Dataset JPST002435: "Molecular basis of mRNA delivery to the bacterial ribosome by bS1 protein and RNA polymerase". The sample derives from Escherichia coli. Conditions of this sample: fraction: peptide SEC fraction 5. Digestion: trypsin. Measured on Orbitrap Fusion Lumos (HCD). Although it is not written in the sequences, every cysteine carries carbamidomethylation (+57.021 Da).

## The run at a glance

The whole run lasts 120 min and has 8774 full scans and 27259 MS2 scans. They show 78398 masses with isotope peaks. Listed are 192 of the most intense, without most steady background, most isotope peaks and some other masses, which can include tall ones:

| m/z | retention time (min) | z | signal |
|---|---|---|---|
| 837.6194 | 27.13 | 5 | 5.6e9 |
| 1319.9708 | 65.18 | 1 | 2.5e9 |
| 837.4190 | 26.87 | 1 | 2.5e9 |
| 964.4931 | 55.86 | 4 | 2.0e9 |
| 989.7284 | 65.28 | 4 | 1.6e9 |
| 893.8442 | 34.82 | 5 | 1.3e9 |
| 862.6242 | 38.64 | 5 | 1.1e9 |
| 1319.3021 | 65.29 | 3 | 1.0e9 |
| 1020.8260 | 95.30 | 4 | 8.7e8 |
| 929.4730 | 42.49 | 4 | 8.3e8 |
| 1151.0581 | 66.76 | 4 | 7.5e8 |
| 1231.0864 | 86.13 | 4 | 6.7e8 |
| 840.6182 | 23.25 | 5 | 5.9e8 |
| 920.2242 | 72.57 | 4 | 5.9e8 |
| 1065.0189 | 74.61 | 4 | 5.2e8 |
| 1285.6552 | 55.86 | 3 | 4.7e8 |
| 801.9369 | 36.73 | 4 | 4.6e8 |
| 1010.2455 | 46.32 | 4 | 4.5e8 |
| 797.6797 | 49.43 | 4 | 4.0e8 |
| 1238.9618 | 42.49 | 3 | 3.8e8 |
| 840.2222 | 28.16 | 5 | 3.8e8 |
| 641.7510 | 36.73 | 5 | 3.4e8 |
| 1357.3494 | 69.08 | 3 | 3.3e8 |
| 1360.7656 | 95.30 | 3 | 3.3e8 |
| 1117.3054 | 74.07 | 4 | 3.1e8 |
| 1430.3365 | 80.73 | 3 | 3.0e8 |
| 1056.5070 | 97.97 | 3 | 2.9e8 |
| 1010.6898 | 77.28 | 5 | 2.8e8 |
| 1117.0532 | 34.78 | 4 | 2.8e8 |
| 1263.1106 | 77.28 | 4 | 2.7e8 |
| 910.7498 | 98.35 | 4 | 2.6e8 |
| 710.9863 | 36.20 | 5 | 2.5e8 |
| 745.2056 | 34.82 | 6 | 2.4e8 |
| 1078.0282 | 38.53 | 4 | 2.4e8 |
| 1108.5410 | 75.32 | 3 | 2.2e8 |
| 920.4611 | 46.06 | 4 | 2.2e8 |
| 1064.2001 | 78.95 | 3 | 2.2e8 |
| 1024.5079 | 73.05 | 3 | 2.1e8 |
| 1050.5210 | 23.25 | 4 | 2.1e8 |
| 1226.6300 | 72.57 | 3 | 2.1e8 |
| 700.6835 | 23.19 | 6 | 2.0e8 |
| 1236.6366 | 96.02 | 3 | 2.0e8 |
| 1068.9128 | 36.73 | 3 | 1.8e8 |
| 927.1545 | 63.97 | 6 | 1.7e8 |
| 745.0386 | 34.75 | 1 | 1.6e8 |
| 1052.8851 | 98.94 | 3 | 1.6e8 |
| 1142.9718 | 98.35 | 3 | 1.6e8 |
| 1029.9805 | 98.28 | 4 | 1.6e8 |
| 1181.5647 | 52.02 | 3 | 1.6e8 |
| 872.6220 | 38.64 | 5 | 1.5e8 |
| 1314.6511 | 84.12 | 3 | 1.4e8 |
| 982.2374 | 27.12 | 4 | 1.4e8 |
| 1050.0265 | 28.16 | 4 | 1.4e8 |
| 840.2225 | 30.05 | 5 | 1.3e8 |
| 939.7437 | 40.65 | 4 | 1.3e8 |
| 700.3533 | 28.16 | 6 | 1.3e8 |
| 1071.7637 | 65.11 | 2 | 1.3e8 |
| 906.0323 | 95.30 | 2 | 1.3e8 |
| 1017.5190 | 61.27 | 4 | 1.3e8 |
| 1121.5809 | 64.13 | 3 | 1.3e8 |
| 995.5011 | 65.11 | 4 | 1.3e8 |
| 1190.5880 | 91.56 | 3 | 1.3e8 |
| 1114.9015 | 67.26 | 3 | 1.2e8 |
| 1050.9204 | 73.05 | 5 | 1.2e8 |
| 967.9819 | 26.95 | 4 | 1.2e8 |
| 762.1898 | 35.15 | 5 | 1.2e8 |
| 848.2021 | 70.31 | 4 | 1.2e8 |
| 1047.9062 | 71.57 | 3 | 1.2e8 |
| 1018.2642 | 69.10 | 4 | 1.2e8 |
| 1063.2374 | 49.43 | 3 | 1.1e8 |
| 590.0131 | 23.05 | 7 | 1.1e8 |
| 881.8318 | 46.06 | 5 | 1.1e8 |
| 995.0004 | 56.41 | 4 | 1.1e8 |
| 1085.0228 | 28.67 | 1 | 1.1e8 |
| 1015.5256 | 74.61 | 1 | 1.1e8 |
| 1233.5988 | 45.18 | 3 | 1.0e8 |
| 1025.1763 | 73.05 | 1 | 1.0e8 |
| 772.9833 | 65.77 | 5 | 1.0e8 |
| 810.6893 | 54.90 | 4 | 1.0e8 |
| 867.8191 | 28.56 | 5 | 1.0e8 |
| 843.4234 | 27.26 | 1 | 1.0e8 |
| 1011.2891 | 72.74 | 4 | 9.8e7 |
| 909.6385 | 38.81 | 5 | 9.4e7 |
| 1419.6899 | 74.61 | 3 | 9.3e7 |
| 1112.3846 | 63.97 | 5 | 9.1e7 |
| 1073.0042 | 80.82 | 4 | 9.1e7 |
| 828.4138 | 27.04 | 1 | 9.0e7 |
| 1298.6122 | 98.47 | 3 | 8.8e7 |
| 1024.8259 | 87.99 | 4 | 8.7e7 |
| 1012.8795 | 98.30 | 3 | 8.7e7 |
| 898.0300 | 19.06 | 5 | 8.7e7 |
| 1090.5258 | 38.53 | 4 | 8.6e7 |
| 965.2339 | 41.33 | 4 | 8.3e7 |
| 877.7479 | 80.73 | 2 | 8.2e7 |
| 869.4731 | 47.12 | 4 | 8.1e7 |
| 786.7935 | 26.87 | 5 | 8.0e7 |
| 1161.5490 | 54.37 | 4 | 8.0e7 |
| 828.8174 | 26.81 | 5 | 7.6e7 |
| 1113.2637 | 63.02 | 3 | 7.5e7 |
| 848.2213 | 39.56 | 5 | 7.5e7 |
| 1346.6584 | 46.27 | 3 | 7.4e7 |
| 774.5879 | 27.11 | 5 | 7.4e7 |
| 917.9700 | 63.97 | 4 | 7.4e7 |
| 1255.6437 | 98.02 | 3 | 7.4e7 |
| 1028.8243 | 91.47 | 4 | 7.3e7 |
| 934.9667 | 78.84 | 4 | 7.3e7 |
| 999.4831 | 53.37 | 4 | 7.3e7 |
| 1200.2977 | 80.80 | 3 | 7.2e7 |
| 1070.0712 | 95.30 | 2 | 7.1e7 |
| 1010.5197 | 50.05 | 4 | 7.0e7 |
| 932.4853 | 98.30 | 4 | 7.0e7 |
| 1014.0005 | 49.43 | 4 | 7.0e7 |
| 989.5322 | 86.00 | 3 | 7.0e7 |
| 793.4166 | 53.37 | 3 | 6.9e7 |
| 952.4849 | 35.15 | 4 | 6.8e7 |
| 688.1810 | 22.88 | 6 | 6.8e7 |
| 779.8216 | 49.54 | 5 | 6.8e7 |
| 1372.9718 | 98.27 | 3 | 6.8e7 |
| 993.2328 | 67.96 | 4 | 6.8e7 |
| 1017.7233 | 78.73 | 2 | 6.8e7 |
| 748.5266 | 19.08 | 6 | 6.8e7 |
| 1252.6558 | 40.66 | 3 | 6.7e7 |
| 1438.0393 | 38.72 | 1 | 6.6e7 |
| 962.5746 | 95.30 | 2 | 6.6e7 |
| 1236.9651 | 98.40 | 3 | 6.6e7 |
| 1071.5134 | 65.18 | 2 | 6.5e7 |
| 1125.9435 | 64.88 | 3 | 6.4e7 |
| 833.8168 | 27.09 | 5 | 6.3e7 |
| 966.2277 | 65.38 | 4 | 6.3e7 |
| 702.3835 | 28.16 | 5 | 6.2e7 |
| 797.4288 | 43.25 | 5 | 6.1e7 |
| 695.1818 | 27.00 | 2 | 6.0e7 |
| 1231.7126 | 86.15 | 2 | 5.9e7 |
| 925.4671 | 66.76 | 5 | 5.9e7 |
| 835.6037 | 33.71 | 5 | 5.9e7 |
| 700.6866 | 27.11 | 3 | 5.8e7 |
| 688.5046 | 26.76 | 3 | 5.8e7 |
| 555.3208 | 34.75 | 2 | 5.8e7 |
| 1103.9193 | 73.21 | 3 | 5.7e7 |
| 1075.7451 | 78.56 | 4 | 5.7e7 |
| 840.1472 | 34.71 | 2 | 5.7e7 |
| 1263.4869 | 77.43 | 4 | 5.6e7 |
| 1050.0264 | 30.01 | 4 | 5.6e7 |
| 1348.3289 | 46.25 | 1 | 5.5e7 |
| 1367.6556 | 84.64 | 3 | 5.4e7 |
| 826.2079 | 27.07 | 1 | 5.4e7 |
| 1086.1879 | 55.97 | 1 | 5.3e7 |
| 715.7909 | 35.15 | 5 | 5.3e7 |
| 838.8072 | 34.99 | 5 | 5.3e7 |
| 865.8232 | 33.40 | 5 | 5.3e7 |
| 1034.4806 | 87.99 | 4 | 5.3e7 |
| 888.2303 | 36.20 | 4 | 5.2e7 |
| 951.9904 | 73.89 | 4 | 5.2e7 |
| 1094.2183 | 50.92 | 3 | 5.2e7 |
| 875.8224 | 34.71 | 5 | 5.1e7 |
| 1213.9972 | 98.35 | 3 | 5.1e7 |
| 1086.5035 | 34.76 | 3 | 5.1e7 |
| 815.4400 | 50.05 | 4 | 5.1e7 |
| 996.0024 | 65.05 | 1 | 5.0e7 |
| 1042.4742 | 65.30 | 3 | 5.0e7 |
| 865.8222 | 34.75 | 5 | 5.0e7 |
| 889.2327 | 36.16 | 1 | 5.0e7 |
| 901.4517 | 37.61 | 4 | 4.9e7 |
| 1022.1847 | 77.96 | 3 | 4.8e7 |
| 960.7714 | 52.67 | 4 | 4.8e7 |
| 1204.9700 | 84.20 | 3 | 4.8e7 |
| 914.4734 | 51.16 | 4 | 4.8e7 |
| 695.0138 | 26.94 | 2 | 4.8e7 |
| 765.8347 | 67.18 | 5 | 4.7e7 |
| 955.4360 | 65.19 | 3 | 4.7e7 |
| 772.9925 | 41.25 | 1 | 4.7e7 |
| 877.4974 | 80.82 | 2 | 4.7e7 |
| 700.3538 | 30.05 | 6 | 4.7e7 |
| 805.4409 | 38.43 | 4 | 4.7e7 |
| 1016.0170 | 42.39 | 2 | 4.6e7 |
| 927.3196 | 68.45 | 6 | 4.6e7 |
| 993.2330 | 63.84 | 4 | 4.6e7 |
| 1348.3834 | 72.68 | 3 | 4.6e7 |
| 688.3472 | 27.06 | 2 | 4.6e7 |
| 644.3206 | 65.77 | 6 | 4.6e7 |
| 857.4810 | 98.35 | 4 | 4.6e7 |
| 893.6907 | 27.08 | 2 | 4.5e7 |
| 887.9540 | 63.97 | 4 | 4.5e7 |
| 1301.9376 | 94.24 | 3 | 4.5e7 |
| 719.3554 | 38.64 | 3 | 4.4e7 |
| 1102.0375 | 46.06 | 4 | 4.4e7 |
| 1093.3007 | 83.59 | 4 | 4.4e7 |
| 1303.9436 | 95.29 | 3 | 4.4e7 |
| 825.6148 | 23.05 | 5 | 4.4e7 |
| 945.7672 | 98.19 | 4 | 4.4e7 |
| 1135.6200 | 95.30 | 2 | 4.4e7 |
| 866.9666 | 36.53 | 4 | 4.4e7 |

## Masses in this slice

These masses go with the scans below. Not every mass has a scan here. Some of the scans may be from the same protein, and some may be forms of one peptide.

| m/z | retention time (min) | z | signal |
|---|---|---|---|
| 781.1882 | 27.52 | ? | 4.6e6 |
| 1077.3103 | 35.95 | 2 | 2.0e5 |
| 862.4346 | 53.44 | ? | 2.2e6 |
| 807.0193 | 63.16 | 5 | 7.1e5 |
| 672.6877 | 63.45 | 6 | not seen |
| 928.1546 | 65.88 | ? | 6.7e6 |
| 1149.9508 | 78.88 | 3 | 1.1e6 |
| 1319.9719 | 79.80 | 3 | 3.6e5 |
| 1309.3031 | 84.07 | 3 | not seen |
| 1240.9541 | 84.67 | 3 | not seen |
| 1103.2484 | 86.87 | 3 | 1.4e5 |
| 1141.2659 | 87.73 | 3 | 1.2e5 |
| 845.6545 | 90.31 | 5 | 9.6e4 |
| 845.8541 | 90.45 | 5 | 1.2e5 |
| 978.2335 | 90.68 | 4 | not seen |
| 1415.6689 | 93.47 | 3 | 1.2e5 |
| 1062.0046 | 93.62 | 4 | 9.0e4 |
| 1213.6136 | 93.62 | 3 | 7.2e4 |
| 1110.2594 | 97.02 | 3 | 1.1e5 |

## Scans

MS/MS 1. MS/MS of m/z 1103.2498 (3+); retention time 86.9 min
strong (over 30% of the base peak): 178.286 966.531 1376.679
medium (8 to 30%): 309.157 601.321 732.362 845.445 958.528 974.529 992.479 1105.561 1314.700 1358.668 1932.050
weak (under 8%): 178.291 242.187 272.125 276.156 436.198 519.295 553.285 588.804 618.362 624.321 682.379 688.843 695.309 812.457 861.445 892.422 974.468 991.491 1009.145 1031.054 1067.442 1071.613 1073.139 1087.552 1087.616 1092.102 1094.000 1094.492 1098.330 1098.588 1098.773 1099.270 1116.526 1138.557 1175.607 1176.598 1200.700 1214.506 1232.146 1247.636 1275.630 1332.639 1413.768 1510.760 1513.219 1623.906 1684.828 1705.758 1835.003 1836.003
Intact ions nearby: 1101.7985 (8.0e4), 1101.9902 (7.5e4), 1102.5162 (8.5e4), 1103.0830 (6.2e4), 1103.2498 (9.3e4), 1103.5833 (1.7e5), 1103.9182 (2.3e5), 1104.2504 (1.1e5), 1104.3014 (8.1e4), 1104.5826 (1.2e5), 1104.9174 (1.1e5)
Putative peptide: FIGM(ox)TEPSIIAAEPPNPLVNELIIMPDIEK - very high
Source protein: Pyrimidine/purine nucleotide 5'-monophosphate nucleosidase (ppnN, P0ADS0)
Ion assignments: y2 276.16, y5 601.32, y6 732.36, y7 845.45, y8 958.53, y9 1071.61, y11 1314.70, y12 1413.77, y14 1623.91, y14(2+) 812.46, y16 1835.00, y17 1932.05, y17(2+) 966.53, y18(2+) 1031.05, b6 695.31, b9 992.48, b10 1105.56, b11 1176.60, b12 1247.64, b13 1376.68, b16 1684.83, b9-H2O 974.47, b10-H2O 1087.55, b13-H2O 1358.67, internal AAE 272.13, internal PPN 309.16, internal PPNPL 519.30, internal PPNPLV 618.36, y16 M+1 1836.00

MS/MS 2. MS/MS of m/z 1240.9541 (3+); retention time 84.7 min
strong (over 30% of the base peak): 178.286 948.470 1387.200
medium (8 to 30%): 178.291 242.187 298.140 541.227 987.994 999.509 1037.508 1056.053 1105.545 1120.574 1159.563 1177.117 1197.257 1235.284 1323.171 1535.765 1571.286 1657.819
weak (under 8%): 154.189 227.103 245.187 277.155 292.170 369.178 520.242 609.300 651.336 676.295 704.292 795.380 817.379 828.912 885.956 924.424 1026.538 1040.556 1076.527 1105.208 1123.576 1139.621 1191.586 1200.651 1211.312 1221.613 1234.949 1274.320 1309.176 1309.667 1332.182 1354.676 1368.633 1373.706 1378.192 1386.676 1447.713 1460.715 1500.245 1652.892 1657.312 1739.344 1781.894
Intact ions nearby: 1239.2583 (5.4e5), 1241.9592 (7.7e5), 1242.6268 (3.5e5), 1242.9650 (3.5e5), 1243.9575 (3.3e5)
Putative peptide: VGDSIHWELPGGVATHLEVLELEYQPEAAGDYLL - very high
Source protein: Regulator of nucleoside diphosphate kinase (rnk, P0AFW6)
Ion assignments: y2 245.19, y6 651.34, y9 948.47, y10 1076.53, y12 1368.63, b6 609.30, b7 795.38, b8 924.42, b9 1037.51, b11 1191.59, b16(2+) 828.91, b19(2+) 999.51, b20(2+) 1056.05, b21(2+) 1120.57, b22(2+) 1177.12, b24(2+) 1323.17, b25(2+) 1387.20, b27(2+) 1500.25, b28(2+) 1535.77, b29(2+) 1571.29, b31(2+) 1657.31, b25-H2O(2+) 1378.19, p-H2O(3+) 1234.95, p-NH3(3+) 1235.28, internal PE 227.10, internal YL 277.16, internal PEA 298.14, internal PEAA 369.18, internal PEAAGD 541.23, b31(2+) M+1 1657.82

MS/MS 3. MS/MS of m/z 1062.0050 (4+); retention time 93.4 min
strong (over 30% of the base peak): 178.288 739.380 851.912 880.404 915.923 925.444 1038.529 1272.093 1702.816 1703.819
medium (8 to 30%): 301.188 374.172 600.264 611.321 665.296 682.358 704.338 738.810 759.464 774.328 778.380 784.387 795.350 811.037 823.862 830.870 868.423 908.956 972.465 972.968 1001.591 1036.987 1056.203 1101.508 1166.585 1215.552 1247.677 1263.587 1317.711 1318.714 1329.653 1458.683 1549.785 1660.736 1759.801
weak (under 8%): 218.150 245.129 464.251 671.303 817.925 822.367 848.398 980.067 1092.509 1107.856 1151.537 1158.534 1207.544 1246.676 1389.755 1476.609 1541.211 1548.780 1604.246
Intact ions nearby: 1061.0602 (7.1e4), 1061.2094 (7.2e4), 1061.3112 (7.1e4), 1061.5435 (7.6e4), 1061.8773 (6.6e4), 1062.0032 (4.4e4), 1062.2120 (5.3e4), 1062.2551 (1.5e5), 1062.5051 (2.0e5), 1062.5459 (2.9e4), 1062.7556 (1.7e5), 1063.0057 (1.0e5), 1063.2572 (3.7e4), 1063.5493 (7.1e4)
Putative peptide: IGSDEMWDRAEADLAVALEENNIPFEYQLGEGAFYGPK - very high
Source protein: Threonine--tRNA ligase (thrS, Q8XE27)
Ion assignments: y3 301.19, y4 464.25, y5 611.32, y6 682.36, y7 739.38, y8 868.42, y9 925.44, y10 1038.53, y11 1166.59, y12 1329.65, y13 1458.68, y15 1702.82, y15(2+) 851.91, y20(2+) 1151.54, b13 1476.61, b13(2+) 738.81, b14(2+) 795.35, b15 1660.74, b15(2+) 830.87, b16 1759.80, b16(2+) 880.40, b17(2+) 915.92, b18(2+) 972.47, b19(2+) 1036.99, b20(2+) 1101.51, b21(2+) 1158.53, b22(2+) 1215.55, b23(2+) 1272.09, b28(2+) 1604.25, b20-H2O(2+) 1092.51, b23-NH3(2+) 1263.59, internal PF 245.13, internal PFE 374.17, internal PFEYQ 665.30, internal PFEYQL 778.38, b18(2+) M+1 972.97, y15 M+1 1703.82

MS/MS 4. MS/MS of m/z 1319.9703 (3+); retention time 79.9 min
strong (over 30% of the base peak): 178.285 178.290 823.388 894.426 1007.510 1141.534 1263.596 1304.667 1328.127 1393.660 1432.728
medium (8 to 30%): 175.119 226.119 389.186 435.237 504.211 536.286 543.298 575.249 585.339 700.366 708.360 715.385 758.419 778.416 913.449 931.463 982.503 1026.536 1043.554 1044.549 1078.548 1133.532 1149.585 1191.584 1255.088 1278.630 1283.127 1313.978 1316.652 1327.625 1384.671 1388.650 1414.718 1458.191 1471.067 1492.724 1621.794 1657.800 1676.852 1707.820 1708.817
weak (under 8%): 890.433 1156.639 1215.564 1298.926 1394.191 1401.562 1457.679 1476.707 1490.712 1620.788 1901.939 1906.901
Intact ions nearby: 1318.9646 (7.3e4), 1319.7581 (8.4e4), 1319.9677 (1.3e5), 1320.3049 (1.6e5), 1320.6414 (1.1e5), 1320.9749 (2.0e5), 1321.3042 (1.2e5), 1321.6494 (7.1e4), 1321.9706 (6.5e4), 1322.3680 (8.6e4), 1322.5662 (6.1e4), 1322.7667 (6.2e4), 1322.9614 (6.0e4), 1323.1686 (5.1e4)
Putative peptide: VLCGITADTIM(ox)LQPFPQYDASQVDEAALADTEW(diox)LK - high
Source protein: Valine--tRNA ligase (valS, Q8XCB3)
Ion assignments: y5 708.36, y6 823.39, y7 894.43, y8 1007.51, y9 1078.55, y10 1149.59, y11 1278.63, y12 1393.66, y13 1492.72, y14 1620.79, y15 1707.82, y20(2+) 1141.53, y22(2+) 1263.60, y23(2+) 1327.63, y25(2+) 1457.68, b5 543.30, b7 715.39, b9 931.46, b10 1044.55, b11 1191.58, b12 1304.67, b13 1432.73, b15 1676.85, y22-NH3(2+) 1255.09, b9-H2O 913.45, b10-H2O 1026.54, b13-H2O 1414.72, p-H2O(3+) 1313.98, internal QP 226.12, internal M(ox)LQ 389.19, internal PQYD 504.21, internal PQYDA 575.25, y23(2+) M+1 1328.13, y25(2+) M+1 1458.19, y14 M+1 1621.79, y15 M+1 1708.82

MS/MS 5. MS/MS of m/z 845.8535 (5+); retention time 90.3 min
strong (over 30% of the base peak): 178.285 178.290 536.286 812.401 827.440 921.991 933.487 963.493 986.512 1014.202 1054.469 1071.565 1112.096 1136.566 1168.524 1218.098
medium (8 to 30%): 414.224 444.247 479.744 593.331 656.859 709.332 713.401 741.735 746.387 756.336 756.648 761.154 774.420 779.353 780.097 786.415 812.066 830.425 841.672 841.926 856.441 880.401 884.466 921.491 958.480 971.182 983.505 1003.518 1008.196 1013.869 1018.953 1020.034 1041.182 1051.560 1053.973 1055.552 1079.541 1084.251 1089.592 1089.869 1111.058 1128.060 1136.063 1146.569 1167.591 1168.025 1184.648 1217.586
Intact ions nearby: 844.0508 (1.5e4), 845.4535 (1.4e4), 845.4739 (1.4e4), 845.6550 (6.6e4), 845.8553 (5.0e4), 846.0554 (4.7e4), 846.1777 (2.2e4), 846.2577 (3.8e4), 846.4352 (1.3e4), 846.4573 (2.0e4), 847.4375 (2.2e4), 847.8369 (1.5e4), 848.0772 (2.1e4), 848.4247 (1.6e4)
Putative peptide: RVSELNQMLLQLFDEAILALPADEKPRPIDDEFQLR at M+2 - high
Source protein: Bifunctional uridylyltransferase/uridylyl-removing enzyme (glnD, P27249)
Ion assignments: y16(2+) 963.49, y17(2+) 1020.03, y18(2+) 1055.55, y19(2+) 1112.10, y19(3+) 741.74, y23(3+) 884.47, y24(3+) 933.49, y25(3+) 971.18, y26(3+) 1013.87, y27(3+) 1051.56, b7 827.44, b7(2+) 414.22, b8 958.48, b8(2+) 479.74, b9 1071.57, b9(2+) 536.29, b10 1184.65, b11(2+) 656.86, b12(2+) 713.40, y26(3+) M+1 1014.20

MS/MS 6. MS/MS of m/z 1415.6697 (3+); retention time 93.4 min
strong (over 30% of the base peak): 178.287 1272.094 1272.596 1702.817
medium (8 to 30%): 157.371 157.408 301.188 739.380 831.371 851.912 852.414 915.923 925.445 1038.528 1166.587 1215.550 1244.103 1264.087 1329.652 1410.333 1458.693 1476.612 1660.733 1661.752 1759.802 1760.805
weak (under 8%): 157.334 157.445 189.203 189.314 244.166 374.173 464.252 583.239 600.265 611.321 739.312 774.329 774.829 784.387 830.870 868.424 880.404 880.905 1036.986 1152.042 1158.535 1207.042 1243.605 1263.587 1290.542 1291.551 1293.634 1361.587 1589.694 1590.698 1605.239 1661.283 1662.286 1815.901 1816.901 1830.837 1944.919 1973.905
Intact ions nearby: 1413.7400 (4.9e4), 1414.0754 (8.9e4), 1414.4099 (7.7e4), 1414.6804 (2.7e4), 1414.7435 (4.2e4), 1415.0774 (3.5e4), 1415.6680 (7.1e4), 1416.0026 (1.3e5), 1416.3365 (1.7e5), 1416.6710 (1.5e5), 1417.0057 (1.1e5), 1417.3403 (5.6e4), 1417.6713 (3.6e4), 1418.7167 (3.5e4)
Same neutral mass as scan 3, at another charge and at about the same time. Shared peaks include scan 3's y8, y9, y10, y11, y12, y13, y15 and y15(2+).
Putative peptide: IGSDEMWDRAEADLAVALEENNIPFEYQLGEGAFYGPK - very high
Source protein: Threonine--tRNA ligase (thrS, Q8XE27)
Ion assignments: y2 244.17, y3 301.19, y4 464.25, y5 611.32, y7 739.38, y8 868.42, y9 925.45, y10 1038.53, y11 1166.59, y12 1329.65, y13 1458.69, y15 1702.82, y15(2+) 851.91, y16 1815.90, y22(2+) 1243.61, b11 1290.54, b12 1361.59, b13 1476.61, b14 1589.69, b15 1660.73, b15(2+) 830.87, b16 1759.80, b16(2+) 880.40, b17 1830.84, b17(2+) 915.92, b19(2+) 1036.99, b21(2+) 1158.54, b22(2+) 1215.55, b23(2+) 1272.09, b22-NH3(2+) 1207.04, b23-NH3(2+) 1263.59, internal PFE 374.17, b15(2+) M+1 831.37, y15(2+) M+1 852.41, b16(2+) M+1 880.91, y22(2+) M+1 1244.10, b23-NH3(2+) M+1 1264.09, b23(2+) M+1 1272.60, b11 M+1 1291.55, b14 M+1 1590.70, b16 M+1 1760.81, y16 M+1 1816.90

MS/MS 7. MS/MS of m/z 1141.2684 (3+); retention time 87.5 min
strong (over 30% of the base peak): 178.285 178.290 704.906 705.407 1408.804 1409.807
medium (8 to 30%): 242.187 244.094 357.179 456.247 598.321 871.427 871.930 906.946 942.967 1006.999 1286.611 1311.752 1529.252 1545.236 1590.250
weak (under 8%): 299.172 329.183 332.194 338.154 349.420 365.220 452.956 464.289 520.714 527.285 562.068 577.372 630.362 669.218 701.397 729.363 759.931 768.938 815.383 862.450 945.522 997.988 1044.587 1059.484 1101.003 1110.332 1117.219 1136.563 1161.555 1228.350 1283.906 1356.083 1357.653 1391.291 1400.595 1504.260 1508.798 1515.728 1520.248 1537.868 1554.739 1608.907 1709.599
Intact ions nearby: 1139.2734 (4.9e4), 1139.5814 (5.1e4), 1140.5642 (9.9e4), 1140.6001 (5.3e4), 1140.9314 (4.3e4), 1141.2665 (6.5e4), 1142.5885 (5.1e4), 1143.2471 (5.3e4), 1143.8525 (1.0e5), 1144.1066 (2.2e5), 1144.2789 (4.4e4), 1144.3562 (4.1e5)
Putative peptide: NELVAAM(ox)GEENQTLNLAAQPPAVVLMAGLQGAGK - high
Source protein: Signal recognition particle protein (ffh, P0AGD9)
Ion assignments: y4 332.19, y7 630.36, y8 701.40, y10 945.52, y11 1044.59, y14 1311.75, y15 1408.80, y15(2+) 704.91, y16(2+) 768.94, b2 244.09, b3 357.18, b4 456.25, b5 527.29, b6 598.32, a3 329.18, internal NLA 299.17, internal PPAV 365.22, internal PPAVV 464.29, internal PPAVVL 577.37, y15(2+) M+1 705.41, y15 M+1 1409.81

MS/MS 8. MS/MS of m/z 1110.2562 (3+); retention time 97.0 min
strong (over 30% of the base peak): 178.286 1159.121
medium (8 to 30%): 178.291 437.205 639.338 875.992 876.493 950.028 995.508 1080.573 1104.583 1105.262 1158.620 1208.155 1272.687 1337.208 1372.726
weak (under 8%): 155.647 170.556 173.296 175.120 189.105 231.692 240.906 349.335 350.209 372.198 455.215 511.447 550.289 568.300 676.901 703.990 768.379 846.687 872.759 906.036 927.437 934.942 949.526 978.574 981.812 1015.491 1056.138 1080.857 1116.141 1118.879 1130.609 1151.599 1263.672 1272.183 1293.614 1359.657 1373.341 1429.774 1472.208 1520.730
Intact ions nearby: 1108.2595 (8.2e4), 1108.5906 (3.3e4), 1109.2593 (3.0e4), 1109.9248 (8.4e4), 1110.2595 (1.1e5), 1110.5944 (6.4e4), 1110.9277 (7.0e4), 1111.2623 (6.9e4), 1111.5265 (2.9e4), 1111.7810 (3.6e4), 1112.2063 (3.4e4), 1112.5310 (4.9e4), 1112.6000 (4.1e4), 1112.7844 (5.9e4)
Putative peptide: QLETLAEQ(deam)VGVDFFPSDVGQKPVDIVNAALK - low / QLETLAEQVGVDFFPSDVGQKPVDIVNAALK at M+1 - very low / Q(deam)LETLAEQVGVDFFPSDVGQKPVDIVNAALK - very low
Source protein: Signal recognition particle protein (ffh, P0AGD9)
Ion assignments, assuming the first: y13(2+) 676.90, y17(2+) 875.99, y18(2+) 949.53, y20(2+) 1080.57, y22(2+) 1158.62, y23(2+) 1208.16, y24(2+) 1272.69, y25(2+) 1337.21, y26(2+) 1372.73, y24-H2O(2+) 1263.67, b4-NH3 455.22, b5-NH3 568.30, b6-NH3 639.34, b7-NH3 768.38, b9-H2O 995.51, b11-H2O 1151.60, p-NH3(3+) 1104.58, y17(2+) M+1 876.49, y18(2+) M+1 950.03, y22(2+) M+1 1159.12

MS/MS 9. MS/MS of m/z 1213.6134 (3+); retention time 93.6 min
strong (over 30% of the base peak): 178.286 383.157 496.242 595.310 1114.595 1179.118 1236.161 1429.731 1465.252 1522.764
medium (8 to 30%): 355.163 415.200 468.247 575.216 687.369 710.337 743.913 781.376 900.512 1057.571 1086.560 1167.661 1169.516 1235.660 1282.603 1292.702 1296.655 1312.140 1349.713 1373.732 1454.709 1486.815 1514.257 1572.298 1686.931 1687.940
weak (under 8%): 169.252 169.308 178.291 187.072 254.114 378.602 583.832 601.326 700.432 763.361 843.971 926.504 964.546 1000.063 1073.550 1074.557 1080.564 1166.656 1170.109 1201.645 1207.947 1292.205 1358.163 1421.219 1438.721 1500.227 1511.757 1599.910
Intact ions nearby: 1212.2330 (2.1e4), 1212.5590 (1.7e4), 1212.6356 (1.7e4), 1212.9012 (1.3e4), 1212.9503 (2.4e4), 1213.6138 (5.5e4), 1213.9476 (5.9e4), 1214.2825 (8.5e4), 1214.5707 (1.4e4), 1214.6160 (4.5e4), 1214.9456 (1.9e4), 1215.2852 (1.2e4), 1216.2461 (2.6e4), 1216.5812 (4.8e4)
Putative peptide: VN(-nh3)GELVDACDLIENDAQLSIITAKDEEGLEIIR - moderate
Source protein: Threonine--tRNA ligase (thrS, Q8XE27), if the peptide is right
Ion assignments: y6 700.43, y9 1073.55, y10 1201.65, y10(2+) 601.33, y12 1373.73, y12(2+) 687.37, y13 1486.82, y13(2+) 743.91, y14 1599.91, y15 1686.93, y15(2+) 843.97, y16(2+) 900.51, y17(2+) 964.55, y18(2+) 1000.06, y19(2+) 1057.57, y20(2+) 1114.60, y21(2+) 1179.12, y22(2+) 1235.66, y23(2+) 1292.21, y24(2+) 1349.71, y25(2+) 1429.73, y26(2+) 1465.25, y27(2+) 1522.76, y28(2+) 1572.30, b3 254.11, b4 383.16, b5 496.24, b6 595.31, b7 710.34, b8 781.38, b11 1169.52, b12 1282.60, y21-H2O(2+) 1170.11, y25-NH3(2+) 1421.22, y27-NH3(2+) 1514.26, b8-H2O 763.36, a4 355.16, a5 468.25, p-NH3(3+) 1207.95, internal GE 187.07, y9 M+1 1074.56, y22(2+) M+1 1236.16, y23(2+) M+1 1292.70, y15 M+1 1687.94

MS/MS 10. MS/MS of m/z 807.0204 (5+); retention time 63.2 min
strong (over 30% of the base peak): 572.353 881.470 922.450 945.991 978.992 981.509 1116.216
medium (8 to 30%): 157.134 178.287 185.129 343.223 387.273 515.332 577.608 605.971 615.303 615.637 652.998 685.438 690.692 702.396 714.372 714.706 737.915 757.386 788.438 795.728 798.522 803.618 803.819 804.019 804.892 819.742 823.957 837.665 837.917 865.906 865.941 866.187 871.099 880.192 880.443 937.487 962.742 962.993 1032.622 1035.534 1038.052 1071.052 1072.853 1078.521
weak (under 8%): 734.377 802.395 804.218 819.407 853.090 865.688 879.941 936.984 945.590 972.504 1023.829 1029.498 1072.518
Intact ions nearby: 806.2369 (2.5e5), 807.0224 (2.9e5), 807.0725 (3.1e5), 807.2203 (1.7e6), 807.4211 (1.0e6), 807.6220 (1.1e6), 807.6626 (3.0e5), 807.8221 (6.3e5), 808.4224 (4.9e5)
Putative peptide: LAFENPLSHHFAHNDLLLAEDATAFSHSFLLGGAVLR - very high
Source protein: Iron-sulfur cluster assembly protein SufD (sufD, P77689)
Ion assignments: y3 387.27, y5 515.33, y6 572.35, y7 685.44, y7(2+) 343.22, y8 798.52, y9 945.59, y10 1032.62, y13(2+) 702.40, y14(2+) 737.92, y15(2+) 788.44, y16(2+) 823.96, y17(2+) 881.47, y18(2+) 945.99, y19(2+) 981.51, y20(2+) 1038.05, b2 185.13, b15(2+) 865.91, b15(3+) 577.61, b16(2+) 922.45, b16(3+) 615.30, b17(2+) 978.99, b17(3+) 653.00, b18(2+) 1035.53, b18(3+) 690.69, b19(2+) 1071.05, b19(3+) 714.37, b20(3+) 757.39, b21(3+) 795.73, b22(3+) 819.41, b23(3+) 853.09, b28(3+) 1029.50, b29(3+) 1078.52, b30(3+) 1116.22, y18-H2O(2+) 936.98, y18-NH3(2+) 937.49, y19-H2O(2+) 972.50, a2 157.13, p-NH3(5+) 803.62, b16(3+) M+1 615.64, b19(3+) M+1 714.71, p-NH3(5+) M+1 803.82, p-NH3(5+) M+2 804.02, p-NH3(5+) M+3 804.22, b22(3+) M+1 819.74

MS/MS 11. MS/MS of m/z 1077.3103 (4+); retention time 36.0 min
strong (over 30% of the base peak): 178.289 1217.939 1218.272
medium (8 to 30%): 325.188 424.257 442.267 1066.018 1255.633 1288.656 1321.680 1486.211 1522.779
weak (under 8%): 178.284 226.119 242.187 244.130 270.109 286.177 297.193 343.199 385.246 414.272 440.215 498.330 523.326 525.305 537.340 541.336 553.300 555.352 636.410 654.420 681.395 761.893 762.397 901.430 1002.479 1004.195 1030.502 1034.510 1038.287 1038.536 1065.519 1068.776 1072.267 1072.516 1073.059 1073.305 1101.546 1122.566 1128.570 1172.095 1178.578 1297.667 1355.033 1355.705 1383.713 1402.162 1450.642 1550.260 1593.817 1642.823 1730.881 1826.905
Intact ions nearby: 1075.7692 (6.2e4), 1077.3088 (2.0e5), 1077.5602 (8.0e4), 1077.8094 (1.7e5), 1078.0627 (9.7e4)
Putative peptide: GVSVVVLPGDVALKPAPEGATMHWYHAPQPVVTPEEEELR at M+1 - high
Source protein: Pyruvate dehydrogenase [ubiquinone] (poxB, P07003)
Ion assignments: y7 901.43, y8 1002.48, y9 1101.55, y11 1297.67, y13 1522.78, y13(2+) 761.89, y14 1593.82, y15 1730.88, y24(2+) 1402.16, y26(2+) 1486.21, y27(2+) 1550.26, y33(3+) 1217.94, y34(3+) 1255.63, y35(3+) 1288.66, y36(3+) 1321.68, y38(3+) 1383.71, b3 244.13, b4 343.20, b5 442.27, b6 541.34, b7 654.42, b3-H2O 226.12, b4-H2O 325.19, b5-H2O 424.26, b6-H2O 523.33, b7-H2O 636.41, a5 414.27, internal LK 242.19, internal PGD 270.11, internal VSV 286.18, internal KPA 297.19, internal VSVV 385.25, internal PGDVA 440.22, internal PGDVAL 553.30, y13(2+) M+1 762.40, y33(3+) M+1 1218.27

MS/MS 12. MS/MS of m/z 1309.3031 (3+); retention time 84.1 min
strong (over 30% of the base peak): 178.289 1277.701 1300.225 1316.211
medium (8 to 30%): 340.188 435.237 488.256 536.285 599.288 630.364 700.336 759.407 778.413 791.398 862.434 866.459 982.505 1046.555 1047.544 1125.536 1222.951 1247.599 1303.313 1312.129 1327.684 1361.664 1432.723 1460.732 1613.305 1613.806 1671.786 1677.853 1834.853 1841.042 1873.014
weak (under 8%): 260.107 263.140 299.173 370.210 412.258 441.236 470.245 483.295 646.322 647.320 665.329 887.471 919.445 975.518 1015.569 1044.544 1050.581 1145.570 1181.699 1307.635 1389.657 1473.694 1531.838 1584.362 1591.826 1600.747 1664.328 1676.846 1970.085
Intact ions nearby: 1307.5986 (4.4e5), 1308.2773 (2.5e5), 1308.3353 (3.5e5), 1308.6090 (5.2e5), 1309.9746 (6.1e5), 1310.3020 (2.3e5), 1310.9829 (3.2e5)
Against scan 4, the neutral mass is about 32.00 Da lighter. Recurring here: that scan's b10, b13 and b15. Moved by the same mass: that scan's y6 to 791.40, y7 to 862.43, y8 to 975.52, y9 to 1046.56, y12 to 1361.66.
Putative peptide: VLCGITADTIM(ox)LQPFPQYDASQVDEAALADTEWLK - high
Source protein: Valine--tRNA ligase (valS, Q8XCB3)
Ion assignments: y6 791.40, y7 862.43, y8 975.52, y9 1046.56, y12 1361.66, y13 1460.73, y20(2+) 1125.54, y22(2+) 1247.60, b10 1044.54, b13 1432.72, b15 1676.85, p-H2O(3+) 1303.31, b15 M+1 1677.85

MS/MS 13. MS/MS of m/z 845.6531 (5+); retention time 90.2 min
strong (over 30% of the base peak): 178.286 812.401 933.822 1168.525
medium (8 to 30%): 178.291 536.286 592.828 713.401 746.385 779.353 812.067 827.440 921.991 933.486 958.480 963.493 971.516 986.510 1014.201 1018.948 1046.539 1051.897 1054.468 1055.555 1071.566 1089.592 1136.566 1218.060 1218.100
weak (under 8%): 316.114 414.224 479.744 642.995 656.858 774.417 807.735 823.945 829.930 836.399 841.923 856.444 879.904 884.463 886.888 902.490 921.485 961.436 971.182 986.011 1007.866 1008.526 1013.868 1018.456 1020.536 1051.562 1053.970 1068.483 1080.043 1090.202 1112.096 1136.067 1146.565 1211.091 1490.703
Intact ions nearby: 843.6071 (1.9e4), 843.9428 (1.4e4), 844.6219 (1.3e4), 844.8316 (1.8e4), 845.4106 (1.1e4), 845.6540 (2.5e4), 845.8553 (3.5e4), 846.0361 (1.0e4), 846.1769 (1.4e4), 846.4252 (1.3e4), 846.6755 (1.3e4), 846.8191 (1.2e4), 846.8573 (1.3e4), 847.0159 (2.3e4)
Putative peptide: RVSELNQMLLQLFDEAILALPADEKPRPIDDEFQLR at M+1 - high
Source protein: Bifunctional uridylyltransferase/uridylyl-removing enzyme (glnD, P27249)
Ion assignments: y16(2+) 963.49, y18(2+) 1055.56, y19(2+) 1112.10, y23(3+) 884.46, y24(3+) 933.49, y25(3+) 971.18, y26(3+) 1013.87, y27(3+) 1051.56, b7 827.44, b7(2+) 414.22, b8 958.48, b8(2+) 479.74, b9 1071.57, b9(2+) 536.29, b10(2+) 592.83, b11(2+) 656.86, b12(2+) 713.40, y18-H2O(2+) 1046.54, internal DEA 316.11, y24(3+) M+1 933.82, y25(3+) M+1 971.52, y26(3+) M+1 1014.20, y27(3+) M+1 1051.90

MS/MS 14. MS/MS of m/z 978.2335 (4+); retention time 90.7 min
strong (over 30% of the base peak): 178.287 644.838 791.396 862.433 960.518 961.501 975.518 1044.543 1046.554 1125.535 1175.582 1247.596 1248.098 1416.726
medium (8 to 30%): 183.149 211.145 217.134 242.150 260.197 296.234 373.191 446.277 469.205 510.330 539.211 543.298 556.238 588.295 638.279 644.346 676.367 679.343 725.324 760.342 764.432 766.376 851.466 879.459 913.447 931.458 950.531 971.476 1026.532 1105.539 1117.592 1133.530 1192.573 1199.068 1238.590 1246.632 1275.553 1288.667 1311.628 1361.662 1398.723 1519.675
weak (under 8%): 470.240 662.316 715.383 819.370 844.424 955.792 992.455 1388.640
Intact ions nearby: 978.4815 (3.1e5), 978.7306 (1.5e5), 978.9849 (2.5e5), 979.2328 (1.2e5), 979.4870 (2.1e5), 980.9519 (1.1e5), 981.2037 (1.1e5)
Relative to scan 12, this peptide measures about 15.98 Da lighter. The peaks in common include that scan's b10, y6, y7, y8, y9, y12, y20(2+) and y22(2+). Moved by the same mass: that scan's b13 to 1416.73.
Putative peptide: VLCGITADTIMLQPFPQYDASQVDEAALADTEWLK - very high
Source protein: Valine--tRNA ligase (valS, Q8XCB3)
Ion assignments: y2 260.20, y3 446.28, y5 676.37, y6 791.40, y7 862.43, y8 975.52, y9 1046.55, y10 1117.59, y11 1246.63, y12 1361.66, y20(2+) 1125.54, y21(2+) 1199.07, y22(2+) 1247.60, y23(2+) 1311.63, b3 373.19, b5 543.30, b6 644.35, b7 715.38, b9 931.46, b10 1044.54, b11 1175.58, b12 1288.67, b13 1416.73, y7-H2O 844.42, y22-H2O(2+) 1238.59, b9-H2O 913.45, b10-H2O 1026.53, b13-H2O 1398.72, internal LQ 242.15, internal QPFP 470.24, y22(2+) M+1 1248.10

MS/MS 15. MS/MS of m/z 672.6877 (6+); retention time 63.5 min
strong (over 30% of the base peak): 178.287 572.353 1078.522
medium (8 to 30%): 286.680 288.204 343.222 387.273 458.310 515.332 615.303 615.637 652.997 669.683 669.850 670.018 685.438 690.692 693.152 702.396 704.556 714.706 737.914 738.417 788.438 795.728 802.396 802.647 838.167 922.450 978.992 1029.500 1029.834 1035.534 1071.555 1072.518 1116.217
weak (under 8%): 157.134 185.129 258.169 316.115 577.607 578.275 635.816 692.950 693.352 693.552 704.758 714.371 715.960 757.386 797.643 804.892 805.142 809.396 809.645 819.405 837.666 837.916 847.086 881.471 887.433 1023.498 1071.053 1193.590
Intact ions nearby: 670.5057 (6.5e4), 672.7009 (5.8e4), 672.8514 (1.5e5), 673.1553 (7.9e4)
The same neutral mass as scan 10, in a different charge state and at about the same time. Recurring here: that scan's y5, y6, y7, y7(2+), y13(2+), y14(2+), y15(2+) and y17(2+).
Putative peptide: LAFENPLSHHFAHNDLLLAEDATAFSHSFLLGGAVLR - very high
Source protein: Iron-sulfur cluster assembly protein SufD (sufD, P77689)
Ion assignments: y2 288.20, y3 387.27, y4 458.31, y5 515.33, y5(2+) 258.17, y6 572.35, y6(2+) 286.68, y7 685.44, y7(2+) 343.22, y13(2+) 702.40, y14(2+) 737.91, y15(2+) 788.44, y17(2+) 881.47, b2 185.13, b15(3+) 577.61, b16(2+) 922.45, b16(3+) 615.30, b17(2+) 978.99, b17(3+) 653.00, b18(2+) 1035.53, b18(3+) 690.69, b19(2+) 1071.05, b19(3+) 714.37, b20(3+) 757.39, b21(3+) 795.73, b22(3+) 819.41, b28(3+) 1029.50, b29(3+) 1078.52, b30(3+) 1116.22, a2 157.13, p-H2O(6+) 669.68, p-NH3(6+) 669.85, internal AED 316.12, b16(3+) M+1 615.64, p-NH3(6+) M+1 670.02, b19(3+) M+1 714.71, y14(2+) M+1 738.42, b28(3+) M+1 1029.83, b19(2+) M+1 1071.56

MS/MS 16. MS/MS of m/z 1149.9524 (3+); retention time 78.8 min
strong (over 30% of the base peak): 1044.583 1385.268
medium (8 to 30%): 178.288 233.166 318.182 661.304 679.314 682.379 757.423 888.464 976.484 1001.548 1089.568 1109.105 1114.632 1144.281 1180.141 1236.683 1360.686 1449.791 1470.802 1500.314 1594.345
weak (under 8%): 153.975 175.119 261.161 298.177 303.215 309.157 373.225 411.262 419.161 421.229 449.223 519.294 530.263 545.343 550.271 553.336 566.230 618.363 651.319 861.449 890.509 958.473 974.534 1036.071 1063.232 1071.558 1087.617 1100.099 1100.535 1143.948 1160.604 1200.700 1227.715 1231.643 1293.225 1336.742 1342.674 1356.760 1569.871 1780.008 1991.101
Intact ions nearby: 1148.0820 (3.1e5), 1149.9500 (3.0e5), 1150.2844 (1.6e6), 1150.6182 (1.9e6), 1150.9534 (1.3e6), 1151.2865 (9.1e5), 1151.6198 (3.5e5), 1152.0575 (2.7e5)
Putative peptide: FIGMTEPSIIAAEPPNPLVNELIIMPDIEKR - very high
Source protein: Pyrimidine/purine nucleotide 5'-monophosphate nucleosidase (ppnN, P0ADS0)
Ion assignments: y1 175.12, y2 303.22, y4 545.34, y6 757.42, y7 888.46, y8 1001.55, y9 1114.63, y10 1227.72, y11 1356.76, y12 1470.80, y13 1569.87, y15 1780.01, y15(2+) 890.51, y17 1991.10, y18(2+) 1044.58, y19(2+) 1109.11, y21(2+) 1180.14, y22(2+) 1236.68, y23(2+) 1293.23, y24(2+) 1336.74, y25(2+) 1385.27, y26(2+) 1449.79, y27(2+) 1500.31, y29(2+) 1594.35, y29(3+) 1063.23, b2 261.16, b3 318.18, b4 449.22, b5 550.27, b6 679.31, b9 976.48, b10 1089.57, b11 1160.60, b12 1231.64, b13 1360.69, y18-NH3(2+) 1036.07, y19-H2O(2+) 1100.10, b6-H2O 661.30, b9-H2O 958.47, b10-H2O 1071.56, b13-H2O 1342.67, a2 233.17, a4 421.23, a6 651.32, p-H2O(3+) 1143.95, p-NH3(3+) 1144.28, internal PSI 298.18, internal PPN 309.16, internal PSII 411.26, internal GMTE 419.16, internal PPNPL 519.29, internal PSIIAA 553.34, internal PPNPLV 618.36

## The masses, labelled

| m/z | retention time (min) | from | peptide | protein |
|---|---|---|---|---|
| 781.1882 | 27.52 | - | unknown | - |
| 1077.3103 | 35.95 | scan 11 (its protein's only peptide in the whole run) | GVSVVVLPGDVALKPAPEGATMHWYHAPQPVVTPEEEELR at M+1 | poxB (rests on one peptide) |
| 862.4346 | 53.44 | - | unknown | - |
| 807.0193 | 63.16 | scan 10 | LAFENPLSHHFAHNDLLLAEDATAFSHSFLLGGAVLR | sufD |
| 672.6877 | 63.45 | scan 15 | LAFENPLSHHFAHNDLLLAEDATAFSHSFLLGGAVLR | sufD |
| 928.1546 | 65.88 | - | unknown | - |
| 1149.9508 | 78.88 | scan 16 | FIGMTEPSIIAAEPPNPLVNELIIMPDIEKR | ppnN |
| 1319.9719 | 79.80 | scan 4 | VLCGITADTIM(ox)LQPFPQYDASQVDEAALADTEW(diox)LK | valS |
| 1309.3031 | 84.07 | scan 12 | VLCGITADTIM(ox)LQPFPQYDASQVDEAALADTEWLK | valS |
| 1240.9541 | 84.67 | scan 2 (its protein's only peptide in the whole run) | VGDSIHWELPGGVATHLEVLELEYQPEAAGDYLL | rnk (rests on one peptide) |
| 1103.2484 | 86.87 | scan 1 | FIGM(ox)TEPSIIAAEPPNPLVNELIIMPDIEK | ppnN |
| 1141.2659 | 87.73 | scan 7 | NELVAAM(ox)GEENQTLNLAAQPPAVVLMAGLQGAGK | ffh |
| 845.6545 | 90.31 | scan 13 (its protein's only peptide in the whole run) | RVSELNQMLLQLFDEAILALPADEKPRPIDDEFQLR at M+1 | glnD (rests on one peptide) |
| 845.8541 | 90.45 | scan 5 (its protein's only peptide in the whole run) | RVSELNQMLLQLFDEAILALPADEKPRPIDDEFQLR at M+2 | glnD (rests on one peptide) |
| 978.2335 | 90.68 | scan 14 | VLCGITADTIMLQPFPQYDASQVDEAALADTEWLK | valS |
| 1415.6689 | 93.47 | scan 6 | IGSDEMWDRAEADLAVALEENNIPFEYQLGEGAFYGPK | thrS |
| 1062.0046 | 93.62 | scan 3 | IGSDEMWDRAEADLAVALEENNIPFEYQLGEGAFYGPK | thrS |
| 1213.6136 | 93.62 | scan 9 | VN(-nh3)GELVDACDLIENDAQLSIITAKDEEGLEIIR (uncertain) | thrS, if the peptide is right |
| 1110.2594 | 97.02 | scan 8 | QLETLAEQ(deam)VGVDFFPSDVGQKPVDIVNAALK (modification uncertain) | ffh |

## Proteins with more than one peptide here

- Scans 1 and 16: 2 peptides of Pyrimidine/purine nucleotide 5'-monophosphate nucleosidase (ppnN, P0ADS0). These scans cover residues 211-241 of its 454 residues.
- Scans 7 and 8: 2 peptides of Signal recognition particle protein (ffh, P0AGD9). These scans cover residues 80-113 and 147-177 of its 453 residues.